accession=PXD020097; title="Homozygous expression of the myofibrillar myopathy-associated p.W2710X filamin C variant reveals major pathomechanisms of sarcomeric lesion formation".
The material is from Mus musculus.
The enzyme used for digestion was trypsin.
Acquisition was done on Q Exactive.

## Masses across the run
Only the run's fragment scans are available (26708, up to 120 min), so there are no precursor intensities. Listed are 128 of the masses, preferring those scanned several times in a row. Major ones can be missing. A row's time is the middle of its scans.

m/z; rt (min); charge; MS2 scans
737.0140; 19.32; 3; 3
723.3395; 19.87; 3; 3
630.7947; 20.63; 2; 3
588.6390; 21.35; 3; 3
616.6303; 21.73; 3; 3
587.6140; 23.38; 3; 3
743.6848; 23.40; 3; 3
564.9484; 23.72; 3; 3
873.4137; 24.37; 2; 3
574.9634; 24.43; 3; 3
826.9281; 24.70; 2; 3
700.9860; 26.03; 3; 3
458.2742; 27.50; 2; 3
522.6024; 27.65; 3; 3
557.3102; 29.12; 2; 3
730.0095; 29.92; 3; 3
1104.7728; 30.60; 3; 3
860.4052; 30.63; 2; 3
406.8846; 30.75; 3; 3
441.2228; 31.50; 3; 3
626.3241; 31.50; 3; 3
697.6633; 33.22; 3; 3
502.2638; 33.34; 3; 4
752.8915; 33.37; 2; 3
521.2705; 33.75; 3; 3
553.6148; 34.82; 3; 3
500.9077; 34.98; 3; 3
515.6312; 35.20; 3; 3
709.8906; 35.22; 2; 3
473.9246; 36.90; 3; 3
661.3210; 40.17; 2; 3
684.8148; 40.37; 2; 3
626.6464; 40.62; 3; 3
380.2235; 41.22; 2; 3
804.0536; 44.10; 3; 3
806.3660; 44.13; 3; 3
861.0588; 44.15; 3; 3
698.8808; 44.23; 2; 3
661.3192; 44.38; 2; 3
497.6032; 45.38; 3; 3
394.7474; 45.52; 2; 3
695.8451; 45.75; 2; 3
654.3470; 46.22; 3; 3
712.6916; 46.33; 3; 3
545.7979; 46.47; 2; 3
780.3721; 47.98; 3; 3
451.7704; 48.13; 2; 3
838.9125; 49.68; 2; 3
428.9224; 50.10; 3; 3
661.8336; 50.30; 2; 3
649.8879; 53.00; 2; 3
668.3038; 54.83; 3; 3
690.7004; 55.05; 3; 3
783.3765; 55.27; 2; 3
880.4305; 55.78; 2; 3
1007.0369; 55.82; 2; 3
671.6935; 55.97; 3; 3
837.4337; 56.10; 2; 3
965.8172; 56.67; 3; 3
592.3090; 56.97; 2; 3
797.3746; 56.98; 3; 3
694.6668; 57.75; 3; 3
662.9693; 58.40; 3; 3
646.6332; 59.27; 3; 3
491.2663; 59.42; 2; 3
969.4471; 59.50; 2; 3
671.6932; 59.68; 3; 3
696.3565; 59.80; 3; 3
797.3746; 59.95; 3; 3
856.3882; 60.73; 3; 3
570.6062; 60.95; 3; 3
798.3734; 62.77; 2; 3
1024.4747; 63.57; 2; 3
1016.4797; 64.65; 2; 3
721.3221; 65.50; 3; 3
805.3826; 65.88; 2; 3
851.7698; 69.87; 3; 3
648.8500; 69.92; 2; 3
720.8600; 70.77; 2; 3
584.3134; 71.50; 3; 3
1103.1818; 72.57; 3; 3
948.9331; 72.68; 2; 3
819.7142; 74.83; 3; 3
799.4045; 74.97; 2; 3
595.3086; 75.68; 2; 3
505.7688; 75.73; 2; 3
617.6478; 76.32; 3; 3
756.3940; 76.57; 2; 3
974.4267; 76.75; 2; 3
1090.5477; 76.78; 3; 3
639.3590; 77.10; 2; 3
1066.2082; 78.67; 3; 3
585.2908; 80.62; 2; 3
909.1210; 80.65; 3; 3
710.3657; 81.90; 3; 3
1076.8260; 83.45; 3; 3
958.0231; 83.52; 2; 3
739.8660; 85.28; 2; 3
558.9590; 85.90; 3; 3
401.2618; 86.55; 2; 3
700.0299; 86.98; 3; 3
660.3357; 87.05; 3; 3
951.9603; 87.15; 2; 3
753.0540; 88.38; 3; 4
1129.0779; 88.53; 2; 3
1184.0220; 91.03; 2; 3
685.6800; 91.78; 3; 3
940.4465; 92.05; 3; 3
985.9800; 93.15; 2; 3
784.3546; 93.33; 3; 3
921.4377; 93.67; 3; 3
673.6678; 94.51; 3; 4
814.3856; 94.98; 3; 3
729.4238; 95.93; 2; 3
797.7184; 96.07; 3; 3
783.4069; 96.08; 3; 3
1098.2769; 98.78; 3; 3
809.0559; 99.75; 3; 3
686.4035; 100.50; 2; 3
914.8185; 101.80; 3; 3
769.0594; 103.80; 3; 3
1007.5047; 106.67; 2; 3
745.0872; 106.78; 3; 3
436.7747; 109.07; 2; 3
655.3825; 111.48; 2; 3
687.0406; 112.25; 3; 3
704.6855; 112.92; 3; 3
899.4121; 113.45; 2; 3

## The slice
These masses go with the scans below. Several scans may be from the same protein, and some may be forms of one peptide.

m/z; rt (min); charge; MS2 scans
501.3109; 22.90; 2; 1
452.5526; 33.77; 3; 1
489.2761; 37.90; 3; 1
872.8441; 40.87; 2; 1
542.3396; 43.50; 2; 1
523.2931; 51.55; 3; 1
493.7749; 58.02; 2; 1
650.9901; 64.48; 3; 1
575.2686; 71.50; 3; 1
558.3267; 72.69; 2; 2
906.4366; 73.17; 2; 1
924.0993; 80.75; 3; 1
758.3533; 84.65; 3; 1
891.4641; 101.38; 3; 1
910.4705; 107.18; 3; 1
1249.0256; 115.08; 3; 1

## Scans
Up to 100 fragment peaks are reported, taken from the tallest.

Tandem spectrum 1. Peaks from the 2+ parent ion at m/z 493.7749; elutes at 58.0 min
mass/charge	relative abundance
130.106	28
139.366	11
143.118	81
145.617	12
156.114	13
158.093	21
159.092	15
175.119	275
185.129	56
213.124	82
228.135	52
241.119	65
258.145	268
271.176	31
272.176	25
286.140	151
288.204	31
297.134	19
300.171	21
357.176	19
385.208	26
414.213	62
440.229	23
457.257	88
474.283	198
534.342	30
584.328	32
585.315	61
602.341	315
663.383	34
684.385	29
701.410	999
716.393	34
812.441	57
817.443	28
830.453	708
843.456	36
Proposed peptides:
* (cam)-VEVQWLR [85%]
Fragment assignments:
y5	701.410
y6	830.453
y4	602.341
y1	175.119
a2	258.145
y3	474.283
b2	286.140
y3-NH3	457.257
internal-VQW	414.213
y4-NH3	585.315
internal-VQ	228.135
y4-H2O	584.328
y2	288.204
y2-NH3	271.176
y5-NH3	684.385
b3	385.208
internal-WL-CO	272.176
internal-WL	300.171
y1-NH3	158.093
internal-EVQ	357.176
imm(W)	159.092

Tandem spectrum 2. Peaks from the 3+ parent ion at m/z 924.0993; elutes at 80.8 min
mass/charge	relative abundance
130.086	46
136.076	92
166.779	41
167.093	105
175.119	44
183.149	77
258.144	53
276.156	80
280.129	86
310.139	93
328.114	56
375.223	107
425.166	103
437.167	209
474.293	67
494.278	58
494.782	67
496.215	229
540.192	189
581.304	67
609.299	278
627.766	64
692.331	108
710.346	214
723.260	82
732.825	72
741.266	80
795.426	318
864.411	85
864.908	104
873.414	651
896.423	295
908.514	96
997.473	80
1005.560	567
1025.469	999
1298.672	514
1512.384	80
Proposed peptides:
* (cam)-DSVHLTWEPPDDDGGSPLTGYVVEK [25%]
* DSVH(cam)LTWEPPDDDGGSPLTGYVVEK [15%]
The site of the modification is ambiguous.
Fragment assignments for the leading candidate:
b8	1025.469
y17(2+)	873.414
y9	1005.560
y7	795.426
b7	896.423
b5	609.299
b4	496.215
b6	710.346
internal-PPDDD	540.192
b6-H2O	692.331
y3	375.223
y17-NH3(2+)	864.908
internal-PPDD	425.166
y8	908.514
internal-PPD	310.139
imm(Y)	136.076
y17-H2O(2+)	864.411
y2	276.156
a8	997.473
y4	474.293
a5	581.304
y9-H2O(2+) M+1	494.782
y9-H2O(2+)	494.278
internal-PDD	328.114
y2-H2O	258.144
y1-NH3	130.086

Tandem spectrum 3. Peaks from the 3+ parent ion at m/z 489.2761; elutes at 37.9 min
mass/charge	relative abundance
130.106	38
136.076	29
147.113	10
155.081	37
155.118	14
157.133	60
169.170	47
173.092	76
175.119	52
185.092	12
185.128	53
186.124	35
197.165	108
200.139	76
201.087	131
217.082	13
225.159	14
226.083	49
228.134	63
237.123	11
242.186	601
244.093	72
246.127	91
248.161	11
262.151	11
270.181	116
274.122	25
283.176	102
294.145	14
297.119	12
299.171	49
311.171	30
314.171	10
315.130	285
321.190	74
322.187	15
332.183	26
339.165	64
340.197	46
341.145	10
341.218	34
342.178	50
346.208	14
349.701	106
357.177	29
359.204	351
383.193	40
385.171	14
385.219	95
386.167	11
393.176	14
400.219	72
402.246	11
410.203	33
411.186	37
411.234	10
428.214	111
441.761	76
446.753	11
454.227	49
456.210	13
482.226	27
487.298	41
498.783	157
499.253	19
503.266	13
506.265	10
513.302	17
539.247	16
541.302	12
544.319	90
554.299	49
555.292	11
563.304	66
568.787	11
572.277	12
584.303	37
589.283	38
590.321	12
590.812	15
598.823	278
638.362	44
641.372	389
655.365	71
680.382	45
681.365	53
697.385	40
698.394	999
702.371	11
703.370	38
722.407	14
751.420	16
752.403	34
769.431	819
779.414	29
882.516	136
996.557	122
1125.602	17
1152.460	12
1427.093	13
Proposed peptides:
* (cam)-VLAENLAGPGKPSR [85%]
Fragment assignments:
y7	698.394
y8	769.431
a2	242.186
y6	641.372
y3	359.204
internal-AEN	315.130
y12(2+)	598.823
y10(2+)	498.783
y9	882.516
internal-AE	201.087
y10	996.557
b2	270.181
internal-LAEN	428.214
y7(2+)	349.701
internal-PGK	283.176
y8(2+)	385.219
y5	544.319
internal-AE-CO	173.092
y9(2+)	441.761
internal-NL-CO	200.139
y6(2+)	321.190
internal-EN	244.093
y13(2+)	655.365
y11(2+)	563.304
internal-ENL-H2O	339.165
internal-NL	228.134
internal-LA-CO	157.133
y7-NH3	681.365
internal-LA	185.128
y1	175.119
y3-NH3	342.178
internal-EN-H2O	226.083
y11-H2O(2+)	554.299
internal-NLA	299.171
internal-GPGK	340.197
y7-H2O	680.382
y4	487.298
b6	697.385
internal-GP	155.081
b5	584.303
internal-GK	186.124
b3	341.218
y8-NH3	752.403
internal-ENL	357.177
y11	1125.602
y8-H2O	751.420
internal-PS	185.092
internal-AEN-H2O	297.119
y2	262.151
internal-LAE	314.171

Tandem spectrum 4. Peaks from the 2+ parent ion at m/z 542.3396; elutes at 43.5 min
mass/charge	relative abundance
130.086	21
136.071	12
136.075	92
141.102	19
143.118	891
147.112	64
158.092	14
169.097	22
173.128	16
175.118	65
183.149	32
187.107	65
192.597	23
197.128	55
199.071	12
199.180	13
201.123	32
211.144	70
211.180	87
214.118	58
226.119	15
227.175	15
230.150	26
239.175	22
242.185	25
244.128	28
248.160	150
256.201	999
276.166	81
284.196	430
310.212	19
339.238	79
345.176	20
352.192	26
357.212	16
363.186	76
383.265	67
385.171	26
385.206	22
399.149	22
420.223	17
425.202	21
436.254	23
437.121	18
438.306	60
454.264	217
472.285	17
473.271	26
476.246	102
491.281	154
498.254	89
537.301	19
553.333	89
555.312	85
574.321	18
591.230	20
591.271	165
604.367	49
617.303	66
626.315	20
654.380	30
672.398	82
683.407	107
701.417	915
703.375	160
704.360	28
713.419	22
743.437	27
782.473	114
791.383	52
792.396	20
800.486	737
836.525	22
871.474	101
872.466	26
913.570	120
Proposed peptides:
* (cam)-IIVPLKDTK [85%]
Fragment assignments:
a2	256.201
y6	701.417
a1	143.118
y7	800.486
b2	284.196
internal-PLKD	454.264
y4	491.281
y2	248.160
y8	913.570
y7-H2O	782.473
y6-H2O	683.407
internal-PLKDT	555.312
internal-PLK	339.238
y3	363.186
internal-PL	211.144
b3	383.265
y1	147.112
internal-VPLK	438.306
internal-VP	197.128
y5	604.367
internal-PL-CO	183.149
internal-KD	244.128
y2-H2O	230.150
y4-H2O	473.271
internal-LK	242.185
b7	836.525
y1-NH3	130.086
y3-H2O	345.176
internal-IVP	310.212
internal-LKD	357.212

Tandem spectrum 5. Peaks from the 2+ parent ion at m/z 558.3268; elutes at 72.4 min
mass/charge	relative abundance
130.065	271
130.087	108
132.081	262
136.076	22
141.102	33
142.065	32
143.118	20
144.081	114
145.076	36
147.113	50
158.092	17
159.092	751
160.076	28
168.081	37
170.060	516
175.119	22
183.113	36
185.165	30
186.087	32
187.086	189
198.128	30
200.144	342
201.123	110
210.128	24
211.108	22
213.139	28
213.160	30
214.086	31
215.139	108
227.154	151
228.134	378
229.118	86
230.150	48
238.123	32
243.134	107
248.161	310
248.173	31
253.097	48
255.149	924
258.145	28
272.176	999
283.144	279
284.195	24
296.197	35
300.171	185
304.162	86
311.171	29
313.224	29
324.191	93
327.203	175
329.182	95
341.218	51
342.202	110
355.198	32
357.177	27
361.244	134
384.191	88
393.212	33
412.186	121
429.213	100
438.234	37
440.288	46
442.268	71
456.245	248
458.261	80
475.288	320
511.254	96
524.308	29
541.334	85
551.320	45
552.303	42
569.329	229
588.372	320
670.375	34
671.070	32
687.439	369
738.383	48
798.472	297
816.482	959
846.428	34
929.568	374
Proposed peptides:
* WLEVINITK [99%]
Fragment assignments:
a2	272.176
y7	816.482
imm(W)	159.092
internal-IN	228.134
y8	929.568
y6	687.439
y5	588.372
y4	475.288
y2	248.161
y7-H2O	798.472
internal-EVIN	456.245
b2	300.171
internal-VIN	327.203
y3	361.244
internal-LEV	342.202
internal-EV-CO	201.123
internal-IT	215.139
y1-NH3	130.087
internal-LE	243.134
b3	429.213
internal-NIT	329.182
internal-LEV-H2O	324.191
internal-EV	229.118
y4-NH3	458.261
internal-INIT	442.268
internal-INI	341.218
y1	147.113
y2-H2O	230.150
b6-NH3	738.383
internal-VINI	440.288
internal-VI-CO	185.165
internal-VI	213.160
internal-NIT-H2O	311.171
internal-EV-H2O	211.108

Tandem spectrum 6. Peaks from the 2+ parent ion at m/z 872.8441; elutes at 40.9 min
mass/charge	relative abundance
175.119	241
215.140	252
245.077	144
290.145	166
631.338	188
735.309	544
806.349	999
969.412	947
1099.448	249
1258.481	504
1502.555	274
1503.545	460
Proposed peptides:
* LEDEC(cam)EYAC(cam)GVEDR [99%]
Fragment assignments:
y7	806.349
y8	969.412
y6	735.309
y10	1258.481
y12	1502.555
a2	215.140
y1	175.119
y2	290.145
internal-ED	245.077

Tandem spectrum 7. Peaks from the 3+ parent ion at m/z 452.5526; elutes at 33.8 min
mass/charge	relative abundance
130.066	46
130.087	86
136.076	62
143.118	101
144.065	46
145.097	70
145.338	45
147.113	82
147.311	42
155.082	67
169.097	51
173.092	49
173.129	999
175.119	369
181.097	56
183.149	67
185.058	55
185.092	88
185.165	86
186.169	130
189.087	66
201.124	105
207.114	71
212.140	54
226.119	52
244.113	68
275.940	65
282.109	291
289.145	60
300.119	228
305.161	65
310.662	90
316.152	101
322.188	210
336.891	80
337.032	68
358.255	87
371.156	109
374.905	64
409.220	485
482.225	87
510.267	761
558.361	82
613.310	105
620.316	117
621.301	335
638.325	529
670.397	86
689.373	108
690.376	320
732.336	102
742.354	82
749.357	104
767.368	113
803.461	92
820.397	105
Proposed peptides:
* TVDTTAEQTSFR [99%]
Fragment assignments:
a2	173.129
y4	510.267
y5	638.325
y3	409.220
y1	175.119
y5-NH3	621.301
y2	322.188
y5-H2O	620.316
y6	767.368
b2	201.124
y7-H2O	820.397
y6-H2O	749.357
b3	316.152
y5-H2O(2+)	310.662
internal-TA-CO	145.097
internal-TA-H2O	155.082
internal-TS	189.087
y2-NH3	305.161
internal-TA	173.092

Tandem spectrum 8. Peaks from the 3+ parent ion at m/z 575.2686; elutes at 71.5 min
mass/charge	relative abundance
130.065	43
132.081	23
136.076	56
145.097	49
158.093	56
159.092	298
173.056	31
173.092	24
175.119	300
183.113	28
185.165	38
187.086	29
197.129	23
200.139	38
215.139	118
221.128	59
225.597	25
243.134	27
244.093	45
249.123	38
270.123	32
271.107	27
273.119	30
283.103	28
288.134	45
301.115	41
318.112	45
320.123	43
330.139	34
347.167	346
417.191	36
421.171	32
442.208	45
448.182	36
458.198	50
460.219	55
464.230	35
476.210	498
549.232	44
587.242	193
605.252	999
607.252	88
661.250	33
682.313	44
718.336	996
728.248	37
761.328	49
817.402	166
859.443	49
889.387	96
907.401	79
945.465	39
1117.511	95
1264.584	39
Proposed peptides:
* ATWTFGDQVLEEGDR [99%]
Fragment assignments:
y5	605.252
y6	718.336
y4	476.210
y3	347.167
y1	175.119
imm(W)	159.092
y5-H2O	587.242
y7	817.402
internal-LE-CO	215.139
b8-H2O	889.387
y10	1117.511
b8	907.401
internal-TF-CO	221.128
y1-NH3	158.093
b4	460.219
y4-H2O	458.198
b7-H2O	761.328
a2	145.097
internal-DQ	244.093
b4-H2O	442.208
internal-TW	288.134
internal-FGD	320.123
internal-GDQ	301.115
y8	945.465
y11	1264.584
internal-TF	249.123
internal-FGDQ	448.182
y8-H2O(2+)	464.230
y3-NH3	330.139
internal-TW-H2O	270.123
internal-TFGD	421.171
internal-GD	173.056
y2-NH3	273.119
internal-LE	243.134
b2	173.092

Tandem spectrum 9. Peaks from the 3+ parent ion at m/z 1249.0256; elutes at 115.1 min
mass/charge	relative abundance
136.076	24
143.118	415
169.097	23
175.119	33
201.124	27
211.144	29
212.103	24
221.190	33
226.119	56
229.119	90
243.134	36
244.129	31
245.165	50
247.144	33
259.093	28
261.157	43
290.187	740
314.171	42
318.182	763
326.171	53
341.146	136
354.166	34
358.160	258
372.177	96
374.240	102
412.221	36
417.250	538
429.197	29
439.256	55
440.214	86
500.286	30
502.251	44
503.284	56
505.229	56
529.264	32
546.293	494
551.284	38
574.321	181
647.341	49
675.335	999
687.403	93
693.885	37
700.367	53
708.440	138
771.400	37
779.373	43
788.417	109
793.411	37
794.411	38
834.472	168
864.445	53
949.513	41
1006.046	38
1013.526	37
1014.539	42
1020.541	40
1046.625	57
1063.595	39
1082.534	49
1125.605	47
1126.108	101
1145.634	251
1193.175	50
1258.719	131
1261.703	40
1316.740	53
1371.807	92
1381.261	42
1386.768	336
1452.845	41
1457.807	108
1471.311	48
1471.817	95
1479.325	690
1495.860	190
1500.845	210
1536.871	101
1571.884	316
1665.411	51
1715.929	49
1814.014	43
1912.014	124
Proposed peptides:
* (cam)-LFVEEIPVEIIRPPQDILEAPGADVIFLAELNK [75%]
Fragment assignments:
b5	675.335
b2	318.182
a2	290.187
y27(2+)	1479.325
b3	417.250
b4	546.293
a1	143.118
y13	1386.768
internal-VEE	358.160
b12	1495.860
y5	574.321
y7	834.472
internal-PVEIIR	708.440
internal-PQD	341.146
b6	788.417
y14	1457.807
y3	374.240
y21(2+) M+1	1126.108
internal-EEI	372.177
y6	687.403
internal-VE	229.119
internal-PGADV	440.214
y9	1046.625
internal-FVEE	505.229
internal-PQ	226.119
y4	503.284
internal-EIPV	439.256
y24(2+)	1316.740
internal-PVE	326.171
a5	647.341
y21(2+)	1125.605
y2	261.157
internal-LEA	314.171
y25(2+)	1381.261
internal-PPQDI	551.284
y13(2+)	693.885
internal-EI	243.134
internal-EEI-H2O	354.166
internal-FV	247.144
y2-NH3	244.129
internal-IP	211.144
internal-EE	259.093
internal-VE-CO	201.124
internal-AP	169.097

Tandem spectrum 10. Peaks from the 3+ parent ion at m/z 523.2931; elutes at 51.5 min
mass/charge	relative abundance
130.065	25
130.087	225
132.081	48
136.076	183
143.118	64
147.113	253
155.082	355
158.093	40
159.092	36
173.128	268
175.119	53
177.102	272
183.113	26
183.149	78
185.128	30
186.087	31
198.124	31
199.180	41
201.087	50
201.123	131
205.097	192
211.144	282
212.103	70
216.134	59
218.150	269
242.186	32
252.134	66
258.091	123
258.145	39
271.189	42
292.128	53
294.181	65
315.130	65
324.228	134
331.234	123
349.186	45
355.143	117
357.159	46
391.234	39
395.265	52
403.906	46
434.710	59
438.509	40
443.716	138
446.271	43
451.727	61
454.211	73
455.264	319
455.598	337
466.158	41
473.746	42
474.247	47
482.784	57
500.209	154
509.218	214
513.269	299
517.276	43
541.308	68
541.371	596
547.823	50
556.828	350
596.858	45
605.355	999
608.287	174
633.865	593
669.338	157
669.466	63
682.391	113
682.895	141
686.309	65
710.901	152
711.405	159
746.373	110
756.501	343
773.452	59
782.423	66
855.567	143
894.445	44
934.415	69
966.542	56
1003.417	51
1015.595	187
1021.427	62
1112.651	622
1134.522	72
Proposed peptides:
* FGPGPPC(cam)VSKPLLAK [99%]
Fragment assignments:
y11(2+)	605.355
y10	1112.651
y5	541.371
y12(2+)	633.865
internal-GP	155.082
y10(2+)	556.828
y7	756.501
y13(3+) M+1	455.598
y13(3+)	455.264
internal-PL	211.144
a2	177.102
y2	218.150
y1	147.113
y1-NH3	130.087
internal-PGPPC(cam)	509.218
b2	205.097
y9	1015.595
internal-PGPPC(cam)V	608.287
y14(2+) M+1	711.405
internal-PPC(cam)VSK	669.338
y14(2+)	710.901
y8	855.567
y13(2+) M+1	682.895
internal-PLL	324.228
y2-NH3	201.123
internal-PC(cam)	258.091
y3	331.234
internal-PPC(cam)	355.143
y13(2+)	682.391
internal-PL-CO	183.149
internal-PPC(cam)V	454.211
internal-GPG	212.103
internal-PGP	252.134
y6	669.466
internal-SK	216.134
internal-PLLA	395.265
y10-H2O(2+)	547.823
internal-PC(cam)V	357.159
internal-PGPP	349.186
y5(2+)	271.189
internal-SK-H2O	198.124
internal-LA	185.128

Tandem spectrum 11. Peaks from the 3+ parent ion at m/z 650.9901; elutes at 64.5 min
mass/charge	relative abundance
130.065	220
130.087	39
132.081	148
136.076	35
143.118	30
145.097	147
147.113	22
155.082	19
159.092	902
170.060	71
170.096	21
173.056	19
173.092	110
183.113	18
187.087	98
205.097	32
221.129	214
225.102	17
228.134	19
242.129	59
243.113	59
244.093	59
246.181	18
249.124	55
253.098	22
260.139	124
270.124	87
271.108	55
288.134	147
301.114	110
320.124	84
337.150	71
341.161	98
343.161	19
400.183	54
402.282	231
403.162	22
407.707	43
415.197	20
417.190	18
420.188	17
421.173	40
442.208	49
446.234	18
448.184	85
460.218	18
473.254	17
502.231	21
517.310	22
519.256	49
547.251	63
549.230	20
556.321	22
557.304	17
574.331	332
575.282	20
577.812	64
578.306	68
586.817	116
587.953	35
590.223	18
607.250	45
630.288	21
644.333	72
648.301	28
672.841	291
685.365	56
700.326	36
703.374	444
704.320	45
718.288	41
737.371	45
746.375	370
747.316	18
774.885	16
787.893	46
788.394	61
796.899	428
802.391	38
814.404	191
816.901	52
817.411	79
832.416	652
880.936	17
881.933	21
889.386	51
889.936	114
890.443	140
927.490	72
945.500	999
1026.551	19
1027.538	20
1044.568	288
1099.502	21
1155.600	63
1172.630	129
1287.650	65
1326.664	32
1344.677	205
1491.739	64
Against scan 8, the neutral mass is about 227.16 Da heavier. The peaks in common include that scan's b2 and b4. Moved by the same mass: scan 8's y1 to 402.282 (y3 here), y3 to 574.331 (y5 here), y4 to 703.374 (y6 here), y5 to 832.416 (y7 here), y6 to 945.500 (y8 here).
Proposed peptides:
* ATWTFGDQVLEEGDRVK [99%]
Fragment assignments:
y8	945.500
imm(W)	159.092
y7	832.416
y6	703.374
y14(2+)	796.899
y13(2+)	746.375
y5	574.331
y12(2+)	672.841
y9	1044.568
y3	402.282
internal-TF-CO	221.129
y12	1344.677
y7-H2O	814.404
a2	145.097
internal-TW	288.134
y15(2+) M+1	890.443
y10	1172.630
internal-TW-CO	260.139
y10(2+)	586.817
y15(2+)	889.936
b2	173.092
internal-GDQ	301.114
b3-H2O	341.161
internal-TW-H2O	270.124
internal-FGDQ	448.184
internal-FGD	320.124
y8-H2O	927.490
y11(2+)	644.333
y10-NH3(2+)	578.306
y11	1287.650
y13	1491.739
y10-H2O(2+)	577.812
y10-NH3	1155.600
y14-H2O(2+) M+1	788.394
internal-DQ	244.093
y6-H2O	685.365
internal-TF	249.124
internal-GDQV	400.183
b8-H2O	889.386
b4-H2O	442.208
y14-H2O(2+)	787.893
y13-H2O(2+)	737.371
y7-H2O(2+)	407.707
internal-TFGD	421.173
y1-NH3	130.087
internal-FG	205.097
y12-H2O	1326.664
y1	147.113
y5-H2O	556.321
y4	517.310
y9-NH3	1027.538
b2-H2O	155.082
internal-QV	228.134
y9-H2O	1026.551
internal-DQV	343.161
internal-GD	173.056
y2	246.181
b4	460.218
y5-NH3	557.304
y8(2+)	473.254
y15-H2O(2+)	880.936

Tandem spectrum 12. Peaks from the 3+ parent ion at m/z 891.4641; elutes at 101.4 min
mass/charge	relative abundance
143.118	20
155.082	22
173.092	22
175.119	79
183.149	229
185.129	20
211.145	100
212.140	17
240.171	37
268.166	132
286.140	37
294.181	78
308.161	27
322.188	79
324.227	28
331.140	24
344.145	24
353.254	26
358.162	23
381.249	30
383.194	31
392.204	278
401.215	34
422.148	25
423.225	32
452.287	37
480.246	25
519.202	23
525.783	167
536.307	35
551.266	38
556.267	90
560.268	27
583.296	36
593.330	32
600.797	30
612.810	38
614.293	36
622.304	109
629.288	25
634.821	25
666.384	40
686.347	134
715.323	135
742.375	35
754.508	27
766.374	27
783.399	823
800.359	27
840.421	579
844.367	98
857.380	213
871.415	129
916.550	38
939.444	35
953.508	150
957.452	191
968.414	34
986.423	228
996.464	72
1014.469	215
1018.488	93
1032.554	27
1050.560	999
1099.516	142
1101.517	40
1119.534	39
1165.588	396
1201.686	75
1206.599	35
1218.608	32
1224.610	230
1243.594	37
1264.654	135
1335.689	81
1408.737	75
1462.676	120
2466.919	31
Proposed peptides:
* FGC(cam)GPPVEIGPILAVDPLGPPTSPER [99%]
Fragment assignments:
y10	1050.560
y7	783.399
y8	840.421
y11	1165.588
y7(2+)	392.204
b12	1224.610
internal-PI-CO	183.149
b10	1014.469
b9	957.452
y10(2+)	525.783
y9	953.508
y12	1264.654
b7	715.323
y6	686.347
internal-IGP	268.166
internal-PI	211.145
b8	844.367
y13	1335.689
y1	175.119
internal-PPV	294.181
b14	1408.737
b10-H2O	996.464
internal-AVD	286.140
y11(2+)	583.296
b9-H2O	939.444
internal-PPVEI	536.307
b12-H2O	1206.599
y3	401.215
internal-PPVEIG	593.330
internal-PPVE	423.225
y7-H2O(2+)	383.194
internal-IGPI	381.249
internal-PIL	324.227
y7-NH3	766.374
y10-H2O	1032.554
internal-PPTSP	480.246
b4	422.148
b5	519.202
internal-GP	155.082
internal-LA	185.129
Probable second peptide in the scan: RDVEELEFTVEDLIEGGEYEFR/3 at m/z 892.09, with y2 322.188, y4 614.293, b5 629.288, b6 742.375, y6 800.359, y7 857.380, b7 871.415, y8 986.423, b8 1018.488, b9 1119.534, b10 1218.608, b12 1462.676

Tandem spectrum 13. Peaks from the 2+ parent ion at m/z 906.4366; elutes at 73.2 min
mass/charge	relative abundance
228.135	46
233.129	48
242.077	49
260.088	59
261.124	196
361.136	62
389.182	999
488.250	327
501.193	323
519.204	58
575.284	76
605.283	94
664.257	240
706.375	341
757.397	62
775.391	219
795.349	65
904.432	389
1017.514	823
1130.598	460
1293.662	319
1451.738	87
Proposed peptides:
* (cam)-SDTGTYIIEAVNVC(cam)GR [70%]
Fragment assignments:
y9	1017.514
y10	1130.598
y8	904.432
b5-H2O	501.193
y11	1293.662
b6-H2O	664.257
y7	775.391
y5	605.283
y13	1451.738
b7	795.349
b3	361.136
b2	260.088
b5	519.204
b2-H2O	242.077

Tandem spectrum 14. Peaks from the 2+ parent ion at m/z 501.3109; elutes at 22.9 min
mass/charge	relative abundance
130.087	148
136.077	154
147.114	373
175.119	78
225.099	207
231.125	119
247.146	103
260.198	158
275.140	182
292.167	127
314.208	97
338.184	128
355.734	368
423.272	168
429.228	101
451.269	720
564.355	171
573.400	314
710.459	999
Proposed peptides:
* YKHSLIIK [98%]
Fragment assignments:
y6	710.459
internal-HSLI	451.269
y1	147.114
y6(2+)	355.734
y5	573.400
internal-HS	225.099
b2-NH3	275.140
y2	260.198
imm(Y)	136.077
y1-NH3	130.087
internal-HSL	338.184
b2	292.167
b3	429.228
internal-SLI	314.208

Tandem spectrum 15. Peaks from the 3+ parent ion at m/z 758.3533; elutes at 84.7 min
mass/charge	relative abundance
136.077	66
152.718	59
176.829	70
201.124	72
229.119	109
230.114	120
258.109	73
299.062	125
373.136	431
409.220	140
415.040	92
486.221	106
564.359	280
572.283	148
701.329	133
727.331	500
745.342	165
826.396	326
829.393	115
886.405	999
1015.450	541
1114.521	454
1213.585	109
Proposed peptides:
* (cam)-AEDLSATVTDVVEGQEYSFR [35%]
Fragment assignments:
y7	886.405
y8	1015.450
b7-H2O	727.331
y9	1114.521
b3	373.136
b8-H2O	826.396
b7	745.342
y4	572.283
y3	409.220
y5	701.329
a2	230.114
y6	829.393
y10	1213.585
internal-DL	229.119
b4	486.221
b2	258.109
internal-LS	201.124
imm(Y)	136.077

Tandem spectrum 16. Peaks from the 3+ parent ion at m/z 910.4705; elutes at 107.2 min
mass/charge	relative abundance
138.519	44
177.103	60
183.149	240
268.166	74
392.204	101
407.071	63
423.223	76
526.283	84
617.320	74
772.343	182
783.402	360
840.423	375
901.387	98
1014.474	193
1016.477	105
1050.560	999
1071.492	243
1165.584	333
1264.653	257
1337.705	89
Proposed peptides:
* (cam)-FGC(cam)GPPVEIGPILAVDPLGPPTSPER [30%]
Fragment assignments:
y10	1050.560
y8	840.423
y7	783.402
y11	1165.584
y12	1264.653
b10	1071.492
b9	1014.474
b7	772.343
y7(2+)	392.204
b8	901.387
internal-PPVE	423.223
internal-IGP	268.166
a1	177.103

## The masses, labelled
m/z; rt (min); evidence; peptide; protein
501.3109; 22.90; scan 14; YKHSLIIK; Ttn
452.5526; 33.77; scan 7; TVDTTAEQTSFR; Ttn
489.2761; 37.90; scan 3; (cam)-VLAENLAGPGKPSR; Ttn
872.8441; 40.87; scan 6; LEDEC(cam)EYAC(cam)GVEDR; Ttn
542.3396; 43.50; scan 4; (cam)-IIVPLKDTK; Ttn
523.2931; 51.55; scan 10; FGPGPPC(cam)VSKPLLAK; Ttn
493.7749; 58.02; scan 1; (cam)-VEVQWLR; Ttn
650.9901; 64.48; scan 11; ATWTFGDQVLEEGDRVK; Ttn
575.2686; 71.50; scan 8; ATWTFGDQVLEEGDR; Ttn
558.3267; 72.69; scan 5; WLEVINITK; Ttn
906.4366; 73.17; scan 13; (cam)-SDTGTYIIEAVNVC(cam)GR (uncertain); Ttn, if the peptide is right
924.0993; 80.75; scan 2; (cam)-DSVHLTWEPPDDDGGSPLTGYVVEK (only a guess); Ttn, if the peptide is right
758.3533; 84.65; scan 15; (cam)-AEDLSATVTDVVEGQEYSFR (only a guess); Ttn, if the peptide is right
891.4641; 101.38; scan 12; FGC(cam)GPPVEIGPILAVDPLGPPTSPER; Ttn
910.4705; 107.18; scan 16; (cam)-FGC(cam)GPPVEIGPILAVDPLGPPTSPER (only a guess); Ttn, if the peptide is right
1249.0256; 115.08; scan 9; (cam)-LFVEEIPVEIIRPPQDILEAPGADVIFLAELNK (uncertain); Ttn, if the peptide is right

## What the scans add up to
- Scans 1, 3, 4, 5, 6, 7, 8, 10, 11, 12 and 14: 11 peptides of Titin (Ttn, A2ASS6). These scans cover residues 14431-14439, 14575-14582, 14675-14688, 14729-14735, 14833-14844, 15215-15231, 15746-15759, 15878-15886, 16672-16686 and 17064-17089 of its 35213 residues. Scans 2, 9, 13, 15 and 16 may belong here too.